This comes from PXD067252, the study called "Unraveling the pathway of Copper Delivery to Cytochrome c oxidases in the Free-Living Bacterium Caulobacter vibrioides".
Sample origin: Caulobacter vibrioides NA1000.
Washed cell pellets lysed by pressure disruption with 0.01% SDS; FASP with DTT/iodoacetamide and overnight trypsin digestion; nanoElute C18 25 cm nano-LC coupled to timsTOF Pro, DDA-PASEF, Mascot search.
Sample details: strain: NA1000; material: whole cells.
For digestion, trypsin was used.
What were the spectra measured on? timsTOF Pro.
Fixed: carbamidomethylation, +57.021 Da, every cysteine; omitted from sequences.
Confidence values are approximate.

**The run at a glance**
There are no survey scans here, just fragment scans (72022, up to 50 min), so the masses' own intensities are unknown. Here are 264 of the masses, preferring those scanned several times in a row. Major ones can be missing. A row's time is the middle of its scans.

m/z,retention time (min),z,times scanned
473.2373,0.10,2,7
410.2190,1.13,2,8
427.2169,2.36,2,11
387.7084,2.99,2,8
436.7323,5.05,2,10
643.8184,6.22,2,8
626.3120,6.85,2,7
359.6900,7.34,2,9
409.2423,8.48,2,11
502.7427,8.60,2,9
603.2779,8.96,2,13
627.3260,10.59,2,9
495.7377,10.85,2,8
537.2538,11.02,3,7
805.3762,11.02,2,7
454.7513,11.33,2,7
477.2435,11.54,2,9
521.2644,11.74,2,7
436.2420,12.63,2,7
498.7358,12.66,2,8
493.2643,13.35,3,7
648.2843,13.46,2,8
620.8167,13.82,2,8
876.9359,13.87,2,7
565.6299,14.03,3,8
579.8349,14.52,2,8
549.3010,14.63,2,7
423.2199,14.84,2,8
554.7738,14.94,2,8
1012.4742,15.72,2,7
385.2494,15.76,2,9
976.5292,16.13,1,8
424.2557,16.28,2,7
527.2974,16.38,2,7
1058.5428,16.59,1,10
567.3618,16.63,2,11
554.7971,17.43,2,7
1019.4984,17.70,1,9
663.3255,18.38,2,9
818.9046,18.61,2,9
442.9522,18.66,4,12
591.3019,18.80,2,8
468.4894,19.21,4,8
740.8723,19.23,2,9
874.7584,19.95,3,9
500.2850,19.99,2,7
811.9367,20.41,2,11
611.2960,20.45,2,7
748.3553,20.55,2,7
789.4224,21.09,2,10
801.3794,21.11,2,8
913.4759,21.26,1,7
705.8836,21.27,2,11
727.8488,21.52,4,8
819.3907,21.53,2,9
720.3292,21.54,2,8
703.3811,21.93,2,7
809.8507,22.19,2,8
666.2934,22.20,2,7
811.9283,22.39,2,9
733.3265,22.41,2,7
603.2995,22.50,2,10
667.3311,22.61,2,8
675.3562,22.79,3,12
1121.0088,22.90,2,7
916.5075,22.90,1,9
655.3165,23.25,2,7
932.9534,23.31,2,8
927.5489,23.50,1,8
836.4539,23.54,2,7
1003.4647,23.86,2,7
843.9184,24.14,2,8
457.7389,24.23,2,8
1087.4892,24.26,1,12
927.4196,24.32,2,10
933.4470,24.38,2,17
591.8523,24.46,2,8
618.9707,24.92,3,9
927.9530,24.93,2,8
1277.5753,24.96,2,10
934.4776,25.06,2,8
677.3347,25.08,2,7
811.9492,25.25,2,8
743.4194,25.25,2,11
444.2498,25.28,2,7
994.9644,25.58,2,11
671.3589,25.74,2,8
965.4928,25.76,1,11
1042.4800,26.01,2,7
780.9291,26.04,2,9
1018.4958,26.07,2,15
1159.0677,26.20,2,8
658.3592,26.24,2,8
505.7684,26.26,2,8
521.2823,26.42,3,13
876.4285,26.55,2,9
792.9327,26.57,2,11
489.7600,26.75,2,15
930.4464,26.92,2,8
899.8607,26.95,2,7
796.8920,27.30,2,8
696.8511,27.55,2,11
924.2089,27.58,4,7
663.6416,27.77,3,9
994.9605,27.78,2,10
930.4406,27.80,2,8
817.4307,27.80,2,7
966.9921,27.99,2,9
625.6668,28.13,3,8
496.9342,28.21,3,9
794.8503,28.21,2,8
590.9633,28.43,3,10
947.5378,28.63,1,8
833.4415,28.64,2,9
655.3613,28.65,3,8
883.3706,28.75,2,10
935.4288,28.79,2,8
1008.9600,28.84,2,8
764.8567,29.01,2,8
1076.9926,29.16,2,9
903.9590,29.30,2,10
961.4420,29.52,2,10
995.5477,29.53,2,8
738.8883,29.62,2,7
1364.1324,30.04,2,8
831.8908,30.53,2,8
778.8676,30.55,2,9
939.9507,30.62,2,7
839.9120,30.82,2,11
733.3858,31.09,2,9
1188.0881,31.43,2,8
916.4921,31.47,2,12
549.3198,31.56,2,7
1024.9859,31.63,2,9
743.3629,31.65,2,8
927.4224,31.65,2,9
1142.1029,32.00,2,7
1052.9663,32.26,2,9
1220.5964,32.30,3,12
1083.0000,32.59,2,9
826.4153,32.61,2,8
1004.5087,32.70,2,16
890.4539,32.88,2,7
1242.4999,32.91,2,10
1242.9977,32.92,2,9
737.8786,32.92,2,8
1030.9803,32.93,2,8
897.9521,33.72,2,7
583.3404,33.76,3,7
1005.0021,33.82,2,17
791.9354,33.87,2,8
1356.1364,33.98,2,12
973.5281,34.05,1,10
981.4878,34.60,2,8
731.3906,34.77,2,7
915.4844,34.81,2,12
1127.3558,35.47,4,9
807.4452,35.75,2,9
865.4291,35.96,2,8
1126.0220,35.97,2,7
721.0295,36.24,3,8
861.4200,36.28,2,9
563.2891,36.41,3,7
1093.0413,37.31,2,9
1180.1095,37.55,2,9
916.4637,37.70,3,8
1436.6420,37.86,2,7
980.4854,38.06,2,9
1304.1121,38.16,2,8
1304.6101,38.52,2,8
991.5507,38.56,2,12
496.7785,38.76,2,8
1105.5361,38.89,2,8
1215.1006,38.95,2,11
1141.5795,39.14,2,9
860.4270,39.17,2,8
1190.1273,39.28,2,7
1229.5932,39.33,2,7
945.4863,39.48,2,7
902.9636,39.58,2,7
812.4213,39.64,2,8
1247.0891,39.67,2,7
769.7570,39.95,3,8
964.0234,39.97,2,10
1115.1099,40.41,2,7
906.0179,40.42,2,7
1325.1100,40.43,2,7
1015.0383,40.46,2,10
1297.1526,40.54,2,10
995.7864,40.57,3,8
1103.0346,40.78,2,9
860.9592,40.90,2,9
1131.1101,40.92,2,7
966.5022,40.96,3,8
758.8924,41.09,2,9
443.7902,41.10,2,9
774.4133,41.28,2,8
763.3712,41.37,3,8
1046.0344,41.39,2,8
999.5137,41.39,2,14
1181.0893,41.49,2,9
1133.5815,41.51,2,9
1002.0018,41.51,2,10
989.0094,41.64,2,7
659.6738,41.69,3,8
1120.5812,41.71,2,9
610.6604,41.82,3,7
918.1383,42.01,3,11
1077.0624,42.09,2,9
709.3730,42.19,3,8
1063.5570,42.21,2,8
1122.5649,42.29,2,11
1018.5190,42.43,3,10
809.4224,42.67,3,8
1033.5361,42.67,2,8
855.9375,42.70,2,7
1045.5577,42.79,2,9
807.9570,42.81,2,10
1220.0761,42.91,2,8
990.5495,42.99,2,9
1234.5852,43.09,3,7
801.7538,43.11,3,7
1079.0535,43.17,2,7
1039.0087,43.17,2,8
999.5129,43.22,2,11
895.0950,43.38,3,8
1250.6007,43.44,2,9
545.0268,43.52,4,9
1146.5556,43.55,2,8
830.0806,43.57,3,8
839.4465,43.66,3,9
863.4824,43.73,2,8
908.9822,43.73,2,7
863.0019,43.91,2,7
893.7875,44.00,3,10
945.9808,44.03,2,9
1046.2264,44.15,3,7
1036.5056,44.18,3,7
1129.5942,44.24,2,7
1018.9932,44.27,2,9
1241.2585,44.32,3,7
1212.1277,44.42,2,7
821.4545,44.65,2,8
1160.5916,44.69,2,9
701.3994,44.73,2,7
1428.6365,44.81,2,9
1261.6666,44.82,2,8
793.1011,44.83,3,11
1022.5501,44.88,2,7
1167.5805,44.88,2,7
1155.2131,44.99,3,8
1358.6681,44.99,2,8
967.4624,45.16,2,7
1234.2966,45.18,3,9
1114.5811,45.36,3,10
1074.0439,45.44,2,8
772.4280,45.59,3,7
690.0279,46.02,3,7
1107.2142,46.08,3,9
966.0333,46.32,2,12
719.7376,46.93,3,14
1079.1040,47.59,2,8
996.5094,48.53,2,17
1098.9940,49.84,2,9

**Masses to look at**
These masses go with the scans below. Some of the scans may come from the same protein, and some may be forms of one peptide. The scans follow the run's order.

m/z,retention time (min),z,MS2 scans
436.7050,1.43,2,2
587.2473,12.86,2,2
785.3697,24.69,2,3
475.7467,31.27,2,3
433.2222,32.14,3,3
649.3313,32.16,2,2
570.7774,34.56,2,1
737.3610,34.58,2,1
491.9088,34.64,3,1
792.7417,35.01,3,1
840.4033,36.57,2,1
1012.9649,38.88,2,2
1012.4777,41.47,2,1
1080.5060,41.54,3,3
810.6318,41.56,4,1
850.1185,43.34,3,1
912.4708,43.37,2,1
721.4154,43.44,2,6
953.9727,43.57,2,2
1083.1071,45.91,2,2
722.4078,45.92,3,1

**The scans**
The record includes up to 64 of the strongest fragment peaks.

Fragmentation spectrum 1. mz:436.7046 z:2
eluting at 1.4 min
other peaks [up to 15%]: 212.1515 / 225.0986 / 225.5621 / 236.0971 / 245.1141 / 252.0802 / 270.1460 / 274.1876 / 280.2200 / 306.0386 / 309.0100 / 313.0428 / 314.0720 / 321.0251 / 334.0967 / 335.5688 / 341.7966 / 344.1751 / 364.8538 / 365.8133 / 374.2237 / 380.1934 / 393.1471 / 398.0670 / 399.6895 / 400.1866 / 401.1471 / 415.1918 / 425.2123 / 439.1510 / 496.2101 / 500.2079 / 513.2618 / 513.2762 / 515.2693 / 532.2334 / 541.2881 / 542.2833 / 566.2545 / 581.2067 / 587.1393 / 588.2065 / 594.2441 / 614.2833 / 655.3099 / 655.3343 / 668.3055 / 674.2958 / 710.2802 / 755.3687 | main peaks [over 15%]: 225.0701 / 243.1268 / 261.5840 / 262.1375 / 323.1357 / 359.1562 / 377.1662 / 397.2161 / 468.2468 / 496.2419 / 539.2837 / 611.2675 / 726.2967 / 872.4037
Best candidate: RMHADDK
Estimated confidence: 95%
Fragment annotation: y2-17 at 245.1141, y2 at 262.1375, y3-18 at 359.1562, y3 at 377.1662, a3 at 397.2161, b3 at 425.2123, a4 at 468.2468, b4 at 496.2419, b5-17 at 594.2441, b5 at 611.2675, b6 at 726.2967, precursor at 872.4037

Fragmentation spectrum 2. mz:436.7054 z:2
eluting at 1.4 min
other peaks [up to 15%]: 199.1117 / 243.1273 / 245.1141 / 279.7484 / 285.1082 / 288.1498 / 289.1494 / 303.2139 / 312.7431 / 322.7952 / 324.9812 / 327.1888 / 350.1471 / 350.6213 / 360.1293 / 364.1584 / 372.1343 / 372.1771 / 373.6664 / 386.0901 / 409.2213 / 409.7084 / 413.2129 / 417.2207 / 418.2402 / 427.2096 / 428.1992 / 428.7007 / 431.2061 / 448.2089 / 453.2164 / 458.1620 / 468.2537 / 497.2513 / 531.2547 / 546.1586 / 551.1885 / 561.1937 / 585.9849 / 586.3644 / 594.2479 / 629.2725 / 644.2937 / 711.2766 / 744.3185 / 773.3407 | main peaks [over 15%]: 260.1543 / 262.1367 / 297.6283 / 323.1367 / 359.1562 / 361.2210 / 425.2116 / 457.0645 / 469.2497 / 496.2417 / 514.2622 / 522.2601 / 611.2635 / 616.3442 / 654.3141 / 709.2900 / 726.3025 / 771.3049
The same precursor as scan 1 and at about the same time. Recurring here: scan 1's b3, b4, b5, b6 and y2.
Best candidate: RMHADDK
Estimated confidence: 95%
Fragment annotation: y2-17 at 245.1141, a2 at 260.1543, y2 at 262.1367, b2 at 288.1498, b5-17^2 at 297.6283, y6-17^2 at 350.1471, y3-18 at 359.1562, b3 at 425.2116, precursor-17^2 at 428.1992, y4 at 448.2089, a4 at 468.2537, b4 at 496.2417, b5-17 at 594.2479, b5 at 611.2635, b6 at 726.3025

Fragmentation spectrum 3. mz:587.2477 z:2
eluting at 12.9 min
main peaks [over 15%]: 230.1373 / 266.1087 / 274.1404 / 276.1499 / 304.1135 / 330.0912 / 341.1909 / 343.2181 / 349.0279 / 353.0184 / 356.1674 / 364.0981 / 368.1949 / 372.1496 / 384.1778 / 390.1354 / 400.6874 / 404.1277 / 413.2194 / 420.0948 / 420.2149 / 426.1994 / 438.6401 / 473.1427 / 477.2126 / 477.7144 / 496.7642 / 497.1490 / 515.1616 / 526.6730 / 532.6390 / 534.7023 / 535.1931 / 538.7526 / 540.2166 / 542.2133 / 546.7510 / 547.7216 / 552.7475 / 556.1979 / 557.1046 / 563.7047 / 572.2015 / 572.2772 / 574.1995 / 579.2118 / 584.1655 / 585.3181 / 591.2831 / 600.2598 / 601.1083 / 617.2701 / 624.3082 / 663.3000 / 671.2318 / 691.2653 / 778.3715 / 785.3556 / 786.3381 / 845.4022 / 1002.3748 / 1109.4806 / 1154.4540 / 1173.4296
Best candidate: SDEGPAGM[Oxidation]HEK
Estimated confidence: 90%
Fragment annotation: y2 at 276.1499, a3 at 304.1135, y7-18^2 at 384.1778, y3 at 413.2194, y9-18^2 at 477.2126, y5 at 617.2701, y6-64 at 624.3082, y7 at 785.3556

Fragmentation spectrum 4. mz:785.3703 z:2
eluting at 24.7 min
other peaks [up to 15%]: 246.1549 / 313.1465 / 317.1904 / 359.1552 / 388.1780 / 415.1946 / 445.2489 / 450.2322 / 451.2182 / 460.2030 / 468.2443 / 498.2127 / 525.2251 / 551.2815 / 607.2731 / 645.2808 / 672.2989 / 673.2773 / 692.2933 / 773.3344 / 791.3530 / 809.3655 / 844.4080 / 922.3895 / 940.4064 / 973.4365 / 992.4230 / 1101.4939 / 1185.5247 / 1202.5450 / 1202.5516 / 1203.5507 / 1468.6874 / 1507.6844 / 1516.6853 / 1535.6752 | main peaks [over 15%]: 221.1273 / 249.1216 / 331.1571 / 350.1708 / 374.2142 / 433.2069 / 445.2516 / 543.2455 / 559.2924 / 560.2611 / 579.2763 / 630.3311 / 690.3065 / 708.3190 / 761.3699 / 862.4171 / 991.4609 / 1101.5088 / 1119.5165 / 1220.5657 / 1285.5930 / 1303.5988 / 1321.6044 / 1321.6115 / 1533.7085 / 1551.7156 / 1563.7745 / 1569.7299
Best candidate: TFTTQETMANAGAAR
Estimated confidence: 99%
Fragment annotation: a2 at 221.1273, y2 at 246.1549, b2 at 249.1216, y3 at 317.1904, b3 at 350.1708, internal TQE at 359.1552, y4 at 374.2142, b4-18 at 433.2069, y5 at 445.2516, b4 at 451.2182, internal TTQE at 460.2030, a5 at 551.2815, y6 at 559.2924, y11^2 at 560.2611, b5 at 579.2763, y7 at 630.3311, b6-18 at 690.3065, b6 at 708.3190, y8 at 761.3699, b7-18 at 791.3530, b7 at 809.3655, y9-18 at 844.4080, y9 at 862.4171, b8-18 at 922.3895, b8 at 940.4064, y10 at 991.4609, y11-18 at 1101.5088, y11 at 1119.5165, y12-18 at 1202.5516, y12-18+i at 1203.5507, y12 at 1220.5657, y13-18 at 1303.5988, y13 at 1321.6115, y14 at 1468.6874, precursor at 1569.7299

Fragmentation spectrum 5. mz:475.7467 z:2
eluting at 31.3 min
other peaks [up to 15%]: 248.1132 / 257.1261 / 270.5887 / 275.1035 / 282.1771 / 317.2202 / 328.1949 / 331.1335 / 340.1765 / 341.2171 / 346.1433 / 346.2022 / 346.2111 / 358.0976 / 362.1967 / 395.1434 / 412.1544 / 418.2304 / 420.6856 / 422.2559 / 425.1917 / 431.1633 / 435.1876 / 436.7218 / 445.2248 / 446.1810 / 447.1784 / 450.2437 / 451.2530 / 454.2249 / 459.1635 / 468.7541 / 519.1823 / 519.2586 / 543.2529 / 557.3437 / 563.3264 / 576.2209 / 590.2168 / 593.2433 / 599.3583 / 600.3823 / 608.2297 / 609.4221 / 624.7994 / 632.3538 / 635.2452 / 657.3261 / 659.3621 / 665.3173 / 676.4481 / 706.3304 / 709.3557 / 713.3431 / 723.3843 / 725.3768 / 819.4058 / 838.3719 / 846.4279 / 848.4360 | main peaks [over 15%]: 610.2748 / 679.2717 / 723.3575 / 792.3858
Best candidate: NIICGFAR
Estimated confidence: 90%
Fragment annotation: b3 at 341.2171, y4 at 450.2437, y5-17 at 593.2433, y5 at 610.2748, y6-17 at 706.3304, y6 at 723.3575, y7-17 at 819.4058

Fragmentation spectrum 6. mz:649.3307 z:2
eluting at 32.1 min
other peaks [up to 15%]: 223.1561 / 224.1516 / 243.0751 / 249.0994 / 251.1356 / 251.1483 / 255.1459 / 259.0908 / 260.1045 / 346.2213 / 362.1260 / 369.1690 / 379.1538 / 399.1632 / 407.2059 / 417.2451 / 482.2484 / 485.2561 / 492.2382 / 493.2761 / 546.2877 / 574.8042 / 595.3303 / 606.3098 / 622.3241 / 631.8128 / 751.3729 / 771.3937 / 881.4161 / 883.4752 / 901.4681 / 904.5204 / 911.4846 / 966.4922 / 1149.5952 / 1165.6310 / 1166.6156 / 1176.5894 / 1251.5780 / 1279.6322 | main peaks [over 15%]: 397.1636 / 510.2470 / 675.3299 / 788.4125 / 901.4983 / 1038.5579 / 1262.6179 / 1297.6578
Best candidate: MQHILEELER
Estimated confidence: 99%
Fragment annotation: internal HI-28 at 223.1561, internal HI at 251.1483, internal EE at 259.0908, b2 at 260.1045, a3 at 369.1690, b3-18 at 379.1538, b3 at 397.1636, y3 at 417.2451, internal ILEE at 485.2561, b4-18 at 492.2382, internal HILE at 493.2761, b4 at 510.2470, y4 at 546.2877, y9-18^2 at 574.8042, b5-17 at 606.3098, y5 at 675.3299, y6-17 at 771.3937, y6 at 788.4125, b7 at 881.4161, y7 at 901.4983, y8 at 1038.5579, y9-17 at 1149.5952, y9 at 1166.6156, precursor at 1297.6578

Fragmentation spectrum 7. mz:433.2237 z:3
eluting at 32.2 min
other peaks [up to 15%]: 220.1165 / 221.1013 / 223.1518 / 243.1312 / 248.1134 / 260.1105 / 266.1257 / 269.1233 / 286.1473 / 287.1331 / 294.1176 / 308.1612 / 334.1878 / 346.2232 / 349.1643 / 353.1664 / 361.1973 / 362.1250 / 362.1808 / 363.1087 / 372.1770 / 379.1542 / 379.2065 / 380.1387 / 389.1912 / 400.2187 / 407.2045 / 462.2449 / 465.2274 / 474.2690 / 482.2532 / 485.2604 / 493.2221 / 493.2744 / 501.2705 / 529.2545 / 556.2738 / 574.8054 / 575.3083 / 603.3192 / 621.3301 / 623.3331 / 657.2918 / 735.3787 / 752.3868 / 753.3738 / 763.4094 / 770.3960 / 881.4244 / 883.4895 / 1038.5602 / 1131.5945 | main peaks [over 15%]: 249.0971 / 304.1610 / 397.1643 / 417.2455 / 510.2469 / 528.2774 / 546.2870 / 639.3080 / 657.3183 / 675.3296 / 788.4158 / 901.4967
Same neutral mass as scan 6, in a different charge state and at about the same time. Shared peaks include scan 6's b4, b7, y3, y4, y5, y6, y7 and y8.
Best candidate: MQHILEELER
Estimated confidence: 99%
Fragment annotation: b2 at 260.1105, internal QH at 266.1257, y2-18 at 286.1473, y2-17 at 287.1331, y2 at 304.1610, internal LEE at 372.1770, b3-18 at 379.1542, internal QHI at 379.2065, b3-17 at 380.1387, b3 at 397.1643, y3-17 at 400.2187, y3 at 417.2455, a4 at 482.2532, internal ILEE at 485.2604, b4-17 at 493.2221, internal HILE at 493.2744, b4 at 510.2469, y4-18 at 528.2774, y4-17 at 529.2545, y4 at 546.2870, y9-18^2 at 574.8054, y9-18^2+i at 575.3083, b5 at 623.3331, y5-18 at 657.3183, y5 at 675.3296, y6-18 at 770.3960, y6 at 788.4158, b7 at 881.4244, y7-18 at 883.4895, y7 at 901.4967, y8 at 1038.5602

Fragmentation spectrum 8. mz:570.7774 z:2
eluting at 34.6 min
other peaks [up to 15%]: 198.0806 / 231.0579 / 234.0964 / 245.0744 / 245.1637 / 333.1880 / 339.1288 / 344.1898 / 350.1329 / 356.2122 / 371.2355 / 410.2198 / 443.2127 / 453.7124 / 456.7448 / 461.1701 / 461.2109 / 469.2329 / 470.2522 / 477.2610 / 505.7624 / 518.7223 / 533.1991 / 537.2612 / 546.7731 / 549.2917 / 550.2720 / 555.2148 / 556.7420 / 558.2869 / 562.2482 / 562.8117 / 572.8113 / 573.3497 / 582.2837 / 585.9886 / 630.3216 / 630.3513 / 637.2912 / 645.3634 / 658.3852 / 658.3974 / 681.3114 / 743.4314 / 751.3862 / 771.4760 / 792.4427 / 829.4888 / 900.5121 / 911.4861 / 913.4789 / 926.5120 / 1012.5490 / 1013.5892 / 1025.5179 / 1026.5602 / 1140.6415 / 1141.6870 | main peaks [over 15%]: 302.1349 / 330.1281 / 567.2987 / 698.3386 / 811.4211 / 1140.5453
Best candidate: DDVIMPHGTR
Estimated confidence: 99%
Fragment annotation: b2 at 231.0579, a3 at 302.1349, b3 at 330.1281, y3 at 333.1880, b4 at 443.2127, y5-18 at 549.2917, y5-17 at 550.2720, y5 at 567.2987, y6-17 at 681.3114, y6 at 698.3386, y7 at 811.4211, y9 at 1025.5179, precursor at 1140.5453

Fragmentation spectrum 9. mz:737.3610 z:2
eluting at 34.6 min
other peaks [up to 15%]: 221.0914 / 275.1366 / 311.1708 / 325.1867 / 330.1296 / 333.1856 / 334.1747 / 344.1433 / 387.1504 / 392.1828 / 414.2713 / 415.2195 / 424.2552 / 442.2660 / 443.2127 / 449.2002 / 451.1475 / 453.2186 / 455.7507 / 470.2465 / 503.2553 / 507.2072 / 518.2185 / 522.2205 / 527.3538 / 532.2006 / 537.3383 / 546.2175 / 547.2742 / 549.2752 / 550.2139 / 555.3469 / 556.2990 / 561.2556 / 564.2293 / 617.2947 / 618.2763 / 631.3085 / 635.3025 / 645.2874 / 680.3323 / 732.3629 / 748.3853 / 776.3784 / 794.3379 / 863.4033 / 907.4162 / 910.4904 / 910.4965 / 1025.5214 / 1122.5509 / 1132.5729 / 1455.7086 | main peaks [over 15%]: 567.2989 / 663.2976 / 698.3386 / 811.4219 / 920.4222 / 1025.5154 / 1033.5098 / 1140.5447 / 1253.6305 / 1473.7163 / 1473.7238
Relative to scan 8, this peptide measures about 333.17 Da heavier. The peaks in common include scan 8's y3, y5, y6, y7 and y9. Shifted by that mass: that scan's b2 to 564.2293 (b5 here), b3 to 663.2976 (b6 here), b4 to 776.3784 (b7 here).
Best candidate: GYIDDVIMPHGTR
Estimated confidence: 99%
Fragment annotation: b2 at 221.0914, internal DDV at 330.1296, y3 at 333.1856, b3 at 334.1747, internal IDD at 344.1433, internal YID at 392.1828, internal IDDV at 443.2127, b4 at 449.2002, y4-17 at 453.2186, y8^2 at 455.7507, y4 at 470.2465, internal YIDD at 507.2072, b5-18 at 546.2175, b5 at 564.2293, y5 at 567.2989, a6 at 635.3025, b6-18 at 645.2874, b6 at 663.2976, y6-18 at 680.3323, y6 at 698.3386, a7 at 748.3853, b7 at 776.3784, y7 at 811.4219, b8 at 907.4162, y8 at 910.4904, y9 at 1025.5214, y10 at 1140.5447, y11 at 1253.6305, precursor at 1473.7163
Further peaks fit a co-eluting peptide: LGATVIGMTAGNVDR/2 at m/z 737.89, with b5 at 442.2660, y4 at 503.2553, b6 at 555.3469, y7 at 732.3629, y8 at 863.4033, y9 at 920.4222, y10 at 1033.5098, y11 at 1132.5729

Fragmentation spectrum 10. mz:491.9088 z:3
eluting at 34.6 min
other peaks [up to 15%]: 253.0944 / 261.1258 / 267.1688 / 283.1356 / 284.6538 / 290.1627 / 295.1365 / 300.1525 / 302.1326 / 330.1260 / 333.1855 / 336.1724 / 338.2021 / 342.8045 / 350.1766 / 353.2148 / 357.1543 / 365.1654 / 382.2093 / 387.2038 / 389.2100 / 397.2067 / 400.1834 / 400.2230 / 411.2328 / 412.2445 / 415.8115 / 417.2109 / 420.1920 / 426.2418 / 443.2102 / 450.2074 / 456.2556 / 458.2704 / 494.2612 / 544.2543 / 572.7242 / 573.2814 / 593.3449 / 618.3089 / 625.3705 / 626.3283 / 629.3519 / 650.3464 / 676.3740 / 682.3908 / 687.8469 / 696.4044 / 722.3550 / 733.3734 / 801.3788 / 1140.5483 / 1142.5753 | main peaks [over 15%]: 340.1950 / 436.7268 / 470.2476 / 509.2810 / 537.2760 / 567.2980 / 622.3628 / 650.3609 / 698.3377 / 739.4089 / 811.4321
Same neutral mass as scan 9, at another charge and at about the same time. Recurring here: scan 9's y3, y4, y5, y6, y7 and y10.
Best candidate: GYIDDVIMPHGTR
Estimated confidence: 99%
Fragment annotation: y3 at 333.1855, y7-18^2 at 397.2067, internal IDDV at 443.2102, y4 at 470.2476, y5 at 567.2980, y11-18^2 at 618.3089, y6 at 698.3377, y7 at 811.4321, y10 at 1140.5483

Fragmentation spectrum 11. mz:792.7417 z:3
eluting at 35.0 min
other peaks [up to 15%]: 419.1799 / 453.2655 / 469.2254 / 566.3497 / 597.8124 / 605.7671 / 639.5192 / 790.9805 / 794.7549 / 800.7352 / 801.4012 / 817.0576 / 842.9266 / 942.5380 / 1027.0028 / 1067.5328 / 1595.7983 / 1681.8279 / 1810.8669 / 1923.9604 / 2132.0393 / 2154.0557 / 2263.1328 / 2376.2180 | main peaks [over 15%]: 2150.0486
Best candidate: ILPELESGASGQHDPSTAGLIQR
Estimated confidence: 90%
Fragment annotation: b5 at 566.3497, y11^2 at 597.8124, y9 at 942.5380, y20^2 at 1027.0028, y17 at 1681.8279, y18 at 1810.8669, y19 at 1923.9604, y21-18 at 2132.0393, y21 at 2150.0486, y22 at 2263.1328, precursor at 2376.2180

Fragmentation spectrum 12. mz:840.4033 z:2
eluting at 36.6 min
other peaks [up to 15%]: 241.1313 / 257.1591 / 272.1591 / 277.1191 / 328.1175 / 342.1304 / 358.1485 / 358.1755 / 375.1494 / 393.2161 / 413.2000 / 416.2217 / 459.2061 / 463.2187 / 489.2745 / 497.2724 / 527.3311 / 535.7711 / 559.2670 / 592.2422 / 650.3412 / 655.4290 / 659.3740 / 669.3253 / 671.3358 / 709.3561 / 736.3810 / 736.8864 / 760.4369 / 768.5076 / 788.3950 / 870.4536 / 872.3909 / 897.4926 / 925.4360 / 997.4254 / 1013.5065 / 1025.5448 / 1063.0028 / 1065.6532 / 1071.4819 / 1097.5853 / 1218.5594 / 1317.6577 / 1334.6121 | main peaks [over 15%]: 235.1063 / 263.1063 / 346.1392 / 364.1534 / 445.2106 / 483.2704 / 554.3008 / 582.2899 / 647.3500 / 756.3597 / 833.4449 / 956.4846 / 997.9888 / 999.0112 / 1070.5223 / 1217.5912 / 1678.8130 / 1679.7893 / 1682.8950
Best candidate: DFTVFGGSLSN[Deamidated]AHAQK
Estimated confidence: 99%
Fragment annotation: a2 at 235.1063, y2-18 at 257.1591, b2 at 263.1063, b3-18 at 346.1392, b3 at 364.1534, b4-18 at 445.2106, b4 at 463.2187, y4 at 483.2704, y11^2 at 535.7711, y5 at 554.3008, y6 at 669.3253, y14^2 at 709.3561, y7 at 756.3597, y9 at 956.4846, y10 at 1013.5065, y11 at 1070.5223, y12 at 1217.5912, b13 at 1334.6121

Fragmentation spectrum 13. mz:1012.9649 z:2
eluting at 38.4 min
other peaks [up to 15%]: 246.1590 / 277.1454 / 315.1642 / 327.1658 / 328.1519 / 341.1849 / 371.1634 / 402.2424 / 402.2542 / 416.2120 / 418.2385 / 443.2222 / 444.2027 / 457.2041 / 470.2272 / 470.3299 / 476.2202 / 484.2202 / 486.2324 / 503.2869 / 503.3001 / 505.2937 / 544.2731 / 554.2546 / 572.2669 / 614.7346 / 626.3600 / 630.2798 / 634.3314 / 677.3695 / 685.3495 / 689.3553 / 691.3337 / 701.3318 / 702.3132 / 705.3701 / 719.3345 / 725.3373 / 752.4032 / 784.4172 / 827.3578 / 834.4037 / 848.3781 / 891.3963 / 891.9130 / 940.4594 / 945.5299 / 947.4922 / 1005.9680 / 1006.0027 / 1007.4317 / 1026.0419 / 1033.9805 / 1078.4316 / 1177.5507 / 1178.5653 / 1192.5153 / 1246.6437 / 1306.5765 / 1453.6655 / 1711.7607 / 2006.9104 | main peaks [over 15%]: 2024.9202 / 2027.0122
Best candidate: SGVAEGAFEN[Deamidated]DLEAMTQVR
Estimated confidence: 95%
Fragment annotation: b4 at 315.1642, y3 at 402.2424, a5 at 416.2120, b5 at 444.2027, y4 at 503.3001, a7 at 544.2731, b7-18 at 554.2546, b7 at 572.2669, y5 at 634.3314, a8 at 691.3337, b8-18 at 701.3318, y6 at 705.3701, b8 at 719.3345, y7 at 834.4037, b9 at 848.3781, y16^2 at 891.3963, y8 at 947.4922, b11 at 1078.4316, y10 at 1177.5507, y11 at 1306.5765, y12 at 1453.6655, precursor at 2024.9202

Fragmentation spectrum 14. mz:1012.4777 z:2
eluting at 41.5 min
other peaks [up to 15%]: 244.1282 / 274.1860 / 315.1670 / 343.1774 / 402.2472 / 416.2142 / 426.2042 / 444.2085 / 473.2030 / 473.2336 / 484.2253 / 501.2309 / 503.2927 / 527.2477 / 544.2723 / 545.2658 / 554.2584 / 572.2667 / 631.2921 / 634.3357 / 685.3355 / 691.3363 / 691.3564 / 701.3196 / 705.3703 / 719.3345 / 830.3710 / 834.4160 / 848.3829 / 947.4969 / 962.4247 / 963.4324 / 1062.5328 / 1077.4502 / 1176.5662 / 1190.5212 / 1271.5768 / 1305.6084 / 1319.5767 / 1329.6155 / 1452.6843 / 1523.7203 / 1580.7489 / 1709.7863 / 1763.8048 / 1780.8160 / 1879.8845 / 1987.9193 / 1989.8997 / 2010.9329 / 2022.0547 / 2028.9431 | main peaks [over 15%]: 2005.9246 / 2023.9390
Compared with scan 13, the neutral mass is about 0.97 Da lighter. Shared peaks include that scan's b8, b9, y3, y4, y5, y6, y7 and y8. Shifted by that mass: scan 13's b11 to 1077.4502, y10 to 1176.5662, y11 to 1305.6084, y12 to 1452.6843.
Best candidate: SGVAEGAFENDLEAMTQVR
Estimated confidence: 99%
Fragment annotation: b3 at 244.1282, y2 at 274.1860, b4 at 315.1670, y3 at 402.2472, a5 at 416.2142, b5-18 at 426.2042, b5 at 444.2085, a6 at 473.2336, b6 at 501.2309, y4 at 503.2927, a7 at 544.2723, b7-18 at 554.2584, b7 at 572.2667, y5 at 634.3357, b8-18 at 701.3196, y6 at 705.3703, b8 at 719.3345, b9-18 at 830.3710, y7 at 834.4160, b9 at 848.3829, y8 at 947.4969, b10 at 962.4247, y9 at 1062.5328, b11 at 1077.4502, y10 at 1176.5662, b12 at 1190.5212, y11 at 1305.6084, b13 at 1319.5767, y12 at 1452.6843, y13 at 1523.7203, y14 at 1580.7489, y15 at 1709.7863, y16-17 at 1763.8048, y16 at 1780.8160, y17 at 1879.8845, precursor at 2023.9390

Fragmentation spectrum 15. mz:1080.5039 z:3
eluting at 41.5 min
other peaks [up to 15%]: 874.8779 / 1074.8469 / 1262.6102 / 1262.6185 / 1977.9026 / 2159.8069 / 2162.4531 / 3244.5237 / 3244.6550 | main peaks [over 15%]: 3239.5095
Best candidate: ESFDEPLRDEMSLDTLVPADPTKPYDMK
Estimated confidence: 60%
Fragment annotation: b15-17^2 at 874.8779, precursor-17^3 at 1074.8469, y11 at 1262.6102, b17 at 1977.9026, precursor at 3239.5095

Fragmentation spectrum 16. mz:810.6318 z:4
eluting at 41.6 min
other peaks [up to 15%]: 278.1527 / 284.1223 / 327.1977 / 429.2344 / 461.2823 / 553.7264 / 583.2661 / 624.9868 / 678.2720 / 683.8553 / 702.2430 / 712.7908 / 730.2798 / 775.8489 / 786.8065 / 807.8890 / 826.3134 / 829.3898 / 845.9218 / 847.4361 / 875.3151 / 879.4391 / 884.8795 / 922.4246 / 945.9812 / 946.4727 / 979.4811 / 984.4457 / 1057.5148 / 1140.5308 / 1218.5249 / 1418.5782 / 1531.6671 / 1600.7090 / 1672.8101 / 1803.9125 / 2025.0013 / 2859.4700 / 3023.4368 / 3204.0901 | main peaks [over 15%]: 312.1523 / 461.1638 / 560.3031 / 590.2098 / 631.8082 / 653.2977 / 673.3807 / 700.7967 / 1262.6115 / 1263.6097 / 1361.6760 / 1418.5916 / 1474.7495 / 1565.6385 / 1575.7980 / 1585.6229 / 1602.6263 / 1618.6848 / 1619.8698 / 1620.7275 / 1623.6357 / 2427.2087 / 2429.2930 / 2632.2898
Best candidate: ESFDEPLRDEMSLDTLVPADPTKPYDMK
Estimated confidence: 90%
Fragment annotation: y2 at 278.1527, internal PAD at 284.1223, internal DTLV at 429.2344, b4-18 at 461.1638, b5-18 at 590.2098, y11^2 at 631.8082, y5 at 653.2977, y15^2 at 845.9218, y17^2 at 945.9812, y8 at 979.4811, b10 at 1218.5249, y11 at 1262.6115, y12 at 1361.6760, b12-18 at 1418.5916, y13 at 1474.7495, b13-18 at 1531.6671, y14 at 1575.7980, y15-18 at 1672.8101, y16 at 1803.9125, y23 at 2632.2898, y26 at 3023.4368

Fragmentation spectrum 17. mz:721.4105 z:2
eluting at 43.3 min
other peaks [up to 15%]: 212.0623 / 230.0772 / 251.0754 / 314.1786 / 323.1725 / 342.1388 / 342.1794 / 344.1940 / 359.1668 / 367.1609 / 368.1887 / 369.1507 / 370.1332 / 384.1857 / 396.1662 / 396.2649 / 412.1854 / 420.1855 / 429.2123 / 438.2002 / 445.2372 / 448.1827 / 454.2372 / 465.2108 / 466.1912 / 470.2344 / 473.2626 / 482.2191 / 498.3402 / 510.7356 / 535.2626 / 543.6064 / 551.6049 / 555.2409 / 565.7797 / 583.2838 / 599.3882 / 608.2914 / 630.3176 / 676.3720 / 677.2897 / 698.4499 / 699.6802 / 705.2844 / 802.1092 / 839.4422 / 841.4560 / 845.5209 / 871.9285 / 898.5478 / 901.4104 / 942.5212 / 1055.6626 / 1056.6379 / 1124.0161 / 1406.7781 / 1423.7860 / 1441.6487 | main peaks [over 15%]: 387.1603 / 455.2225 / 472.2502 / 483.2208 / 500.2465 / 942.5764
Best candidate: unassigned

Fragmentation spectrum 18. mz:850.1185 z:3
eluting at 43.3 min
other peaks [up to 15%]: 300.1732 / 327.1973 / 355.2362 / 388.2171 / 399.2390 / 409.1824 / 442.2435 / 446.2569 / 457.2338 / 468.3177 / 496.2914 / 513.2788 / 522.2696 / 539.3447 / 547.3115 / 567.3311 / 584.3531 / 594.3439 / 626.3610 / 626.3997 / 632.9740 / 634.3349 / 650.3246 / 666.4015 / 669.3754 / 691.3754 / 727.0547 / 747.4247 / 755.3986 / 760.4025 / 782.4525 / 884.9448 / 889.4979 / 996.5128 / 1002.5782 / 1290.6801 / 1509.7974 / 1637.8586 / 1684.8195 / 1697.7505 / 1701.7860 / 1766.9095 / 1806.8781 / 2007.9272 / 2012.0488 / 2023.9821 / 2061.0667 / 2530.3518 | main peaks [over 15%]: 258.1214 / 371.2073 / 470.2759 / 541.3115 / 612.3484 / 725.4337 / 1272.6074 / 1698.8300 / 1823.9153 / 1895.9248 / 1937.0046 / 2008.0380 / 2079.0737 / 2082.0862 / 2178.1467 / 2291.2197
Best candidate: AWLVAALGEQGANQHLAAISTALDK
Estimated confidence: 99%
Fragment annotation: b2 at 258.1214, b3 at 371.2073, internal WLV at 399.2390, y4 at 446.2569, b4 at 470.2759, b5 at 541.3115, y5 at 547.3115, a6 at 584.3531, b6-18 at 594.3439, b6 at 612.3484, y6 at 634.3349, y13^2 at 691.3754, b7 at 725.4337, y7 at 747.4247, y15^2 at 755.3986, b8 at 782.4525, y9 at 889.4979, y10 at 1002.5782, y15 at 1509.7974, y16 at 1637.8586, y17 at 1766.9095, y18-17 at 1806.8781, y18 at 1823.9153, y19 at 1937.0046, y20 at 2008.0380, y21-18 at 2061.0667, y21 at 2079.0737, y22 at 2178.1467, y23 at 2291.2197

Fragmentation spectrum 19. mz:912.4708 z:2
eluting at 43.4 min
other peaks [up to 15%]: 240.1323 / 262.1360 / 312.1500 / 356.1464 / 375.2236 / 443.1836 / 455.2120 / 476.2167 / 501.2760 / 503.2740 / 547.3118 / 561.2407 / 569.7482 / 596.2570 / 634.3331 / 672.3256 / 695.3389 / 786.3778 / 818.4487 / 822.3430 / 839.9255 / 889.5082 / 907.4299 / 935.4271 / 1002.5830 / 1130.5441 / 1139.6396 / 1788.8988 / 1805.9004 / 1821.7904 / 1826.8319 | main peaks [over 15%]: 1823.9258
Against scan 18, this peptide measures about 724.41 Da lighter. Recurring here: that scan's y5, y6, y9 and y10.
Best candidate: GEQGANQHLAAISTALDK
Estimated confidence: 90%
Fragment annotation: y2 at 262.1360, y3 at 375.2236, b5 at 443.1836, y5 at 547.3118, y6 at 634.3331, y8 at 818.4487, b8 at 822.3430, y9 at 889.5082, a9 at 907.4299, b9 at 935.4271, y10 at 1002.5830, y11 at 1139.6396

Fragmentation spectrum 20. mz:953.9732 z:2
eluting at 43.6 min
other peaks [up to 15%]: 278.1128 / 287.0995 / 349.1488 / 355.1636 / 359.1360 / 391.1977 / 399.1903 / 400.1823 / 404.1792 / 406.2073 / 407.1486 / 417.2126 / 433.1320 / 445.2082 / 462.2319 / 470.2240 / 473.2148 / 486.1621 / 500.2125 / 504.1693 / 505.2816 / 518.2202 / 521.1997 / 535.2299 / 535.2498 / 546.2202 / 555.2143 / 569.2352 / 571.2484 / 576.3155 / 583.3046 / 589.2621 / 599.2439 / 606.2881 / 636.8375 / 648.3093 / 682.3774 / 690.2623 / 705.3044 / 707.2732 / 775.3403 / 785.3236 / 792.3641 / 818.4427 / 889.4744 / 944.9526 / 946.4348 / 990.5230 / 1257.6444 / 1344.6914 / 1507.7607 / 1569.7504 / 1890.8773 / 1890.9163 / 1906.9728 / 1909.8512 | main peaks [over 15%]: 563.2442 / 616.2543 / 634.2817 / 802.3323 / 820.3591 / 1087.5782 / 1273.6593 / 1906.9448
Best candidate: GDLNYAWPTAEIAVMGAK
Estimated confidence: 99%
Fragment annotation: internal NY at 278.1128, internal NYA at 349.1488, internal LNY at 391.1977, b4 at 400.1823, y4 at 406.2073, internal LNYA at 462.2319, y5 at 505.2816, internal NYAW at 535.2299, a5 at 535.2498, b5-17 at 546.2202, b5 at 563.2442, y6 at 576.3155, internal PTAEIA at 583.3046, a6 at 606.2881, b6 at 634.2817, a7 at 792.3641, y8 at 818.4427, b7 at 820.3591, y9 at 889.4744, precursor-18^2 at 944.9526, y10 at 990.5230, y11 at 1087.5782, y12 at 1273.6593, y13 at 1344.6914, y14 at 1507.7607

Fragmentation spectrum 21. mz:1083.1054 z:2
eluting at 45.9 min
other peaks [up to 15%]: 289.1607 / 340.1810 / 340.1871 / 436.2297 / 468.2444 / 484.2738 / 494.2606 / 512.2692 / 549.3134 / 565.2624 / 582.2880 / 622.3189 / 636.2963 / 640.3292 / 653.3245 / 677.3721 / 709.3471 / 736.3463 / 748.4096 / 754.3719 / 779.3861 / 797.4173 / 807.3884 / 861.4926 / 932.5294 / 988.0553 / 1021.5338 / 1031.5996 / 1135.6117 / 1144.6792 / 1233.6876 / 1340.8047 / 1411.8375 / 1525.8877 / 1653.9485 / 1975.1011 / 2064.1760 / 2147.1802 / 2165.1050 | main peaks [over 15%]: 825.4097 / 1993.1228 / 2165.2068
Best candidate: TAPLEQNAPVLVALAQIFNR
Estimated confidence: 99%
Fragment annotation: y2 at 289.1607, internal PLE at 340.1871, y3 at 436.2297, internal PLEQ at 468.2444, a5 at 484.2738, b5-18 at 494.2606, b5 at 512.2692, y4 at 549.3134, internal PLEQN at 582.2880, b6-18 at 622.3189, b6 at 640.3292, internal PLEQNA at 653.3245, y5 at 677.3721, y6 at 748.4096, b7 at 754.3719, a8 at 797.4173, b8 at 825.4097, y7 at 861.4926, y8 at 932.5294, y18-18^2 at 988.0553, b10 at 1021.5338, y9 at 1031.5996, y10 at 1144.6792, b12 at 1233.6876, y12 at 1340.8047, y13 at 1411.8375, y14 at 1525.8877, y15 at 1653.9485, y18-18 at 1975.1011, y18 at 1993.1228, precursor at 2165.2068

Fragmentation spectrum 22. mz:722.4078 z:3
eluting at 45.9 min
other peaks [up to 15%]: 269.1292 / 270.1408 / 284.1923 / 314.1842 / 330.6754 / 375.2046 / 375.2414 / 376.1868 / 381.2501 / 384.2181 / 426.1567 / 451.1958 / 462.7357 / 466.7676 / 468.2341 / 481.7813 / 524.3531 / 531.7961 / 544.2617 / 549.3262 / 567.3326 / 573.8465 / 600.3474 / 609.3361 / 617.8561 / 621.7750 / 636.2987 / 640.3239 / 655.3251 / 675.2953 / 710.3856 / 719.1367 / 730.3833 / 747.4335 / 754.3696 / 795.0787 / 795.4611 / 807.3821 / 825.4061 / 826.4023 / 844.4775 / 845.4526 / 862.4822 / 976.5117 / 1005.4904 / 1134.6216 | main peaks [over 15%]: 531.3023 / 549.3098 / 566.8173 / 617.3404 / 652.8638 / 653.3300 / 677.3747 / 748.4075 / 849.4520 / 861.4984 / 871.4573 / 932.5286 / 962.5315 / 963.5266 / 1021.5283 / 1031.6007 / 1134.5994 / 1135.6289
Same neutral mass as scan 21, at another charge and at about the same time. The peaks in common include that scan's b8, b10, y4, y5, y6, y7, y8 and y9.
Best candidate: TAPLEQNAPVLVALAQIFNR
Estimated confidence: 99%
Fragment annotation: b3 at 270.1408, y5-17^2 at 330.6754, internal IFN at 375.2046, internal APVL at 381.2501, y8^2 at 466.7676, y4-18 at 531.3023, y4 at 549.3098, b6 at 640.3239, y5 at 677.3747, y6 at 748.4075, b7 at 754.3696, b8 at 825.4061, y7-17 at 844.4775, y7 at 861.4984, y8 at 932.5286, b10 at 1021.5283, y9 at 1031.6007, b11 at 1134.6216, b11+i at 1135.6289

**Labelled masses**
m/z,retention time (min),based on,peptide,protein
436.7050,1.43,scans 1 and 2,RMHADDK,Major facilitator superfamily transporter (A0A0H3CAG5)
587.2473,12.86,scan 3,SDEGPAGM[Oxidation]HEK,pgi
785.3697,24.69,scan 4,TFTTQETMANAGAAR,pgi
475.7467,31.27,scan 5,NIICGFAR,Propionyl-CoA carboxylase beta chain (A0A0H3CB02)
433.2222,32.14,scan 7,MQHILEELER,Propionyl-CoA carboxylase beta chain (A0A0H3CB02)
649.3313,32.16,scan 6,MQHILEELER,Propionyl-CoA carboxylase beta chain (A0A0H3CB02)
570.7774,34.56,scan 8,DDVIMPHGTR,Propionyl-CoA carboxylase beta chain (A0A0H3CB02)
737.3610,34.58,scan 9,GYIDDVIMPHGTR,Propionyl-CoA carboxylase beta chain (A0A0H3CB02)
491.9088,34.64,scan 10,GYIDDVIMPHGTR,Propionyl-CoA carboxylase beta chain (A0A0H3CB02)
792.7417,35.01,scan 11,ILPELESGASGQHDPSTAGLIQR,pgi
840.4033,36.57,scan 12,DFTVFGGSLSN[Deamidated]AHAQK,Propionyl-CoA carboxylase beta chain (A0A0H3CB02)
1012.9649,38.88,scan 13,SGVAEGAFEN[Deamidated]DLEAMTQVR,Propionyl-CoA carboxylase beta chain (A0A0H3CB02)
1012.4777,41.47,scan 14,SGVAEGAFENDLEAMTQVR,Propionyl-CoA carboxylase beta chain (A0A0H3CB02)
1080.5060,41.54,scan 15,ESFDEPLRDEMSLDTLVPADPTKPYDMK (uncertain),"Propionyl-CoA carboxylase beta chain (A0A0H3CB02), if the peptide is right"
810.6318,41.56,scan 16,ESFDEPLRDEMSLDTLVPADPTKPYDMK,Propionyl-CoA carboxylase beta chain (A0A0H3CB02)
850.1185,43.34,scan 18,AWLVAALGEQGANQHLAAISTALDK,pgi
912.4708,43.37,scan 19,GEQGANQHLAAISTALDK,pgi
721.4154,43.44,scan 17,not assigned,-
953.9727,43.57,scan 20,GDLNYAWPTAEIAVMGAK,Propionyl-CoA carboxylase beta chain (A0A0H3CB02)
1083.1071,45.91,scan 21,TAPLEQNAPVLVALAQIFNR,pgi
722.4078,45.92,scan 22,TAPLEQNAPVLVALAQIFNR,pgi

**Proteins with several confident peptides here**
- Scans 3, 4, 11, 18, 19, 21 and 22: 6 peptides of Glucose-6-phosphate isomerase (pgi, B8GY92). These scans cover residues 204-243, 300-319, 403-413 and 514-536 of its 539 residues.
- Scans 5, 6, 7, 8, 9, 10, 12, 13, 14, 16 and 20: 8 peptides of Propionyl-CoA carboxylase beta chain (CCNA_02054, A0A0H3CB02). These scans cover residues 1-10, 92-107, 221-239, 257-284, 306-313, 416-433 and 471-483 of its 510 residues. Scan 15 may belong here too.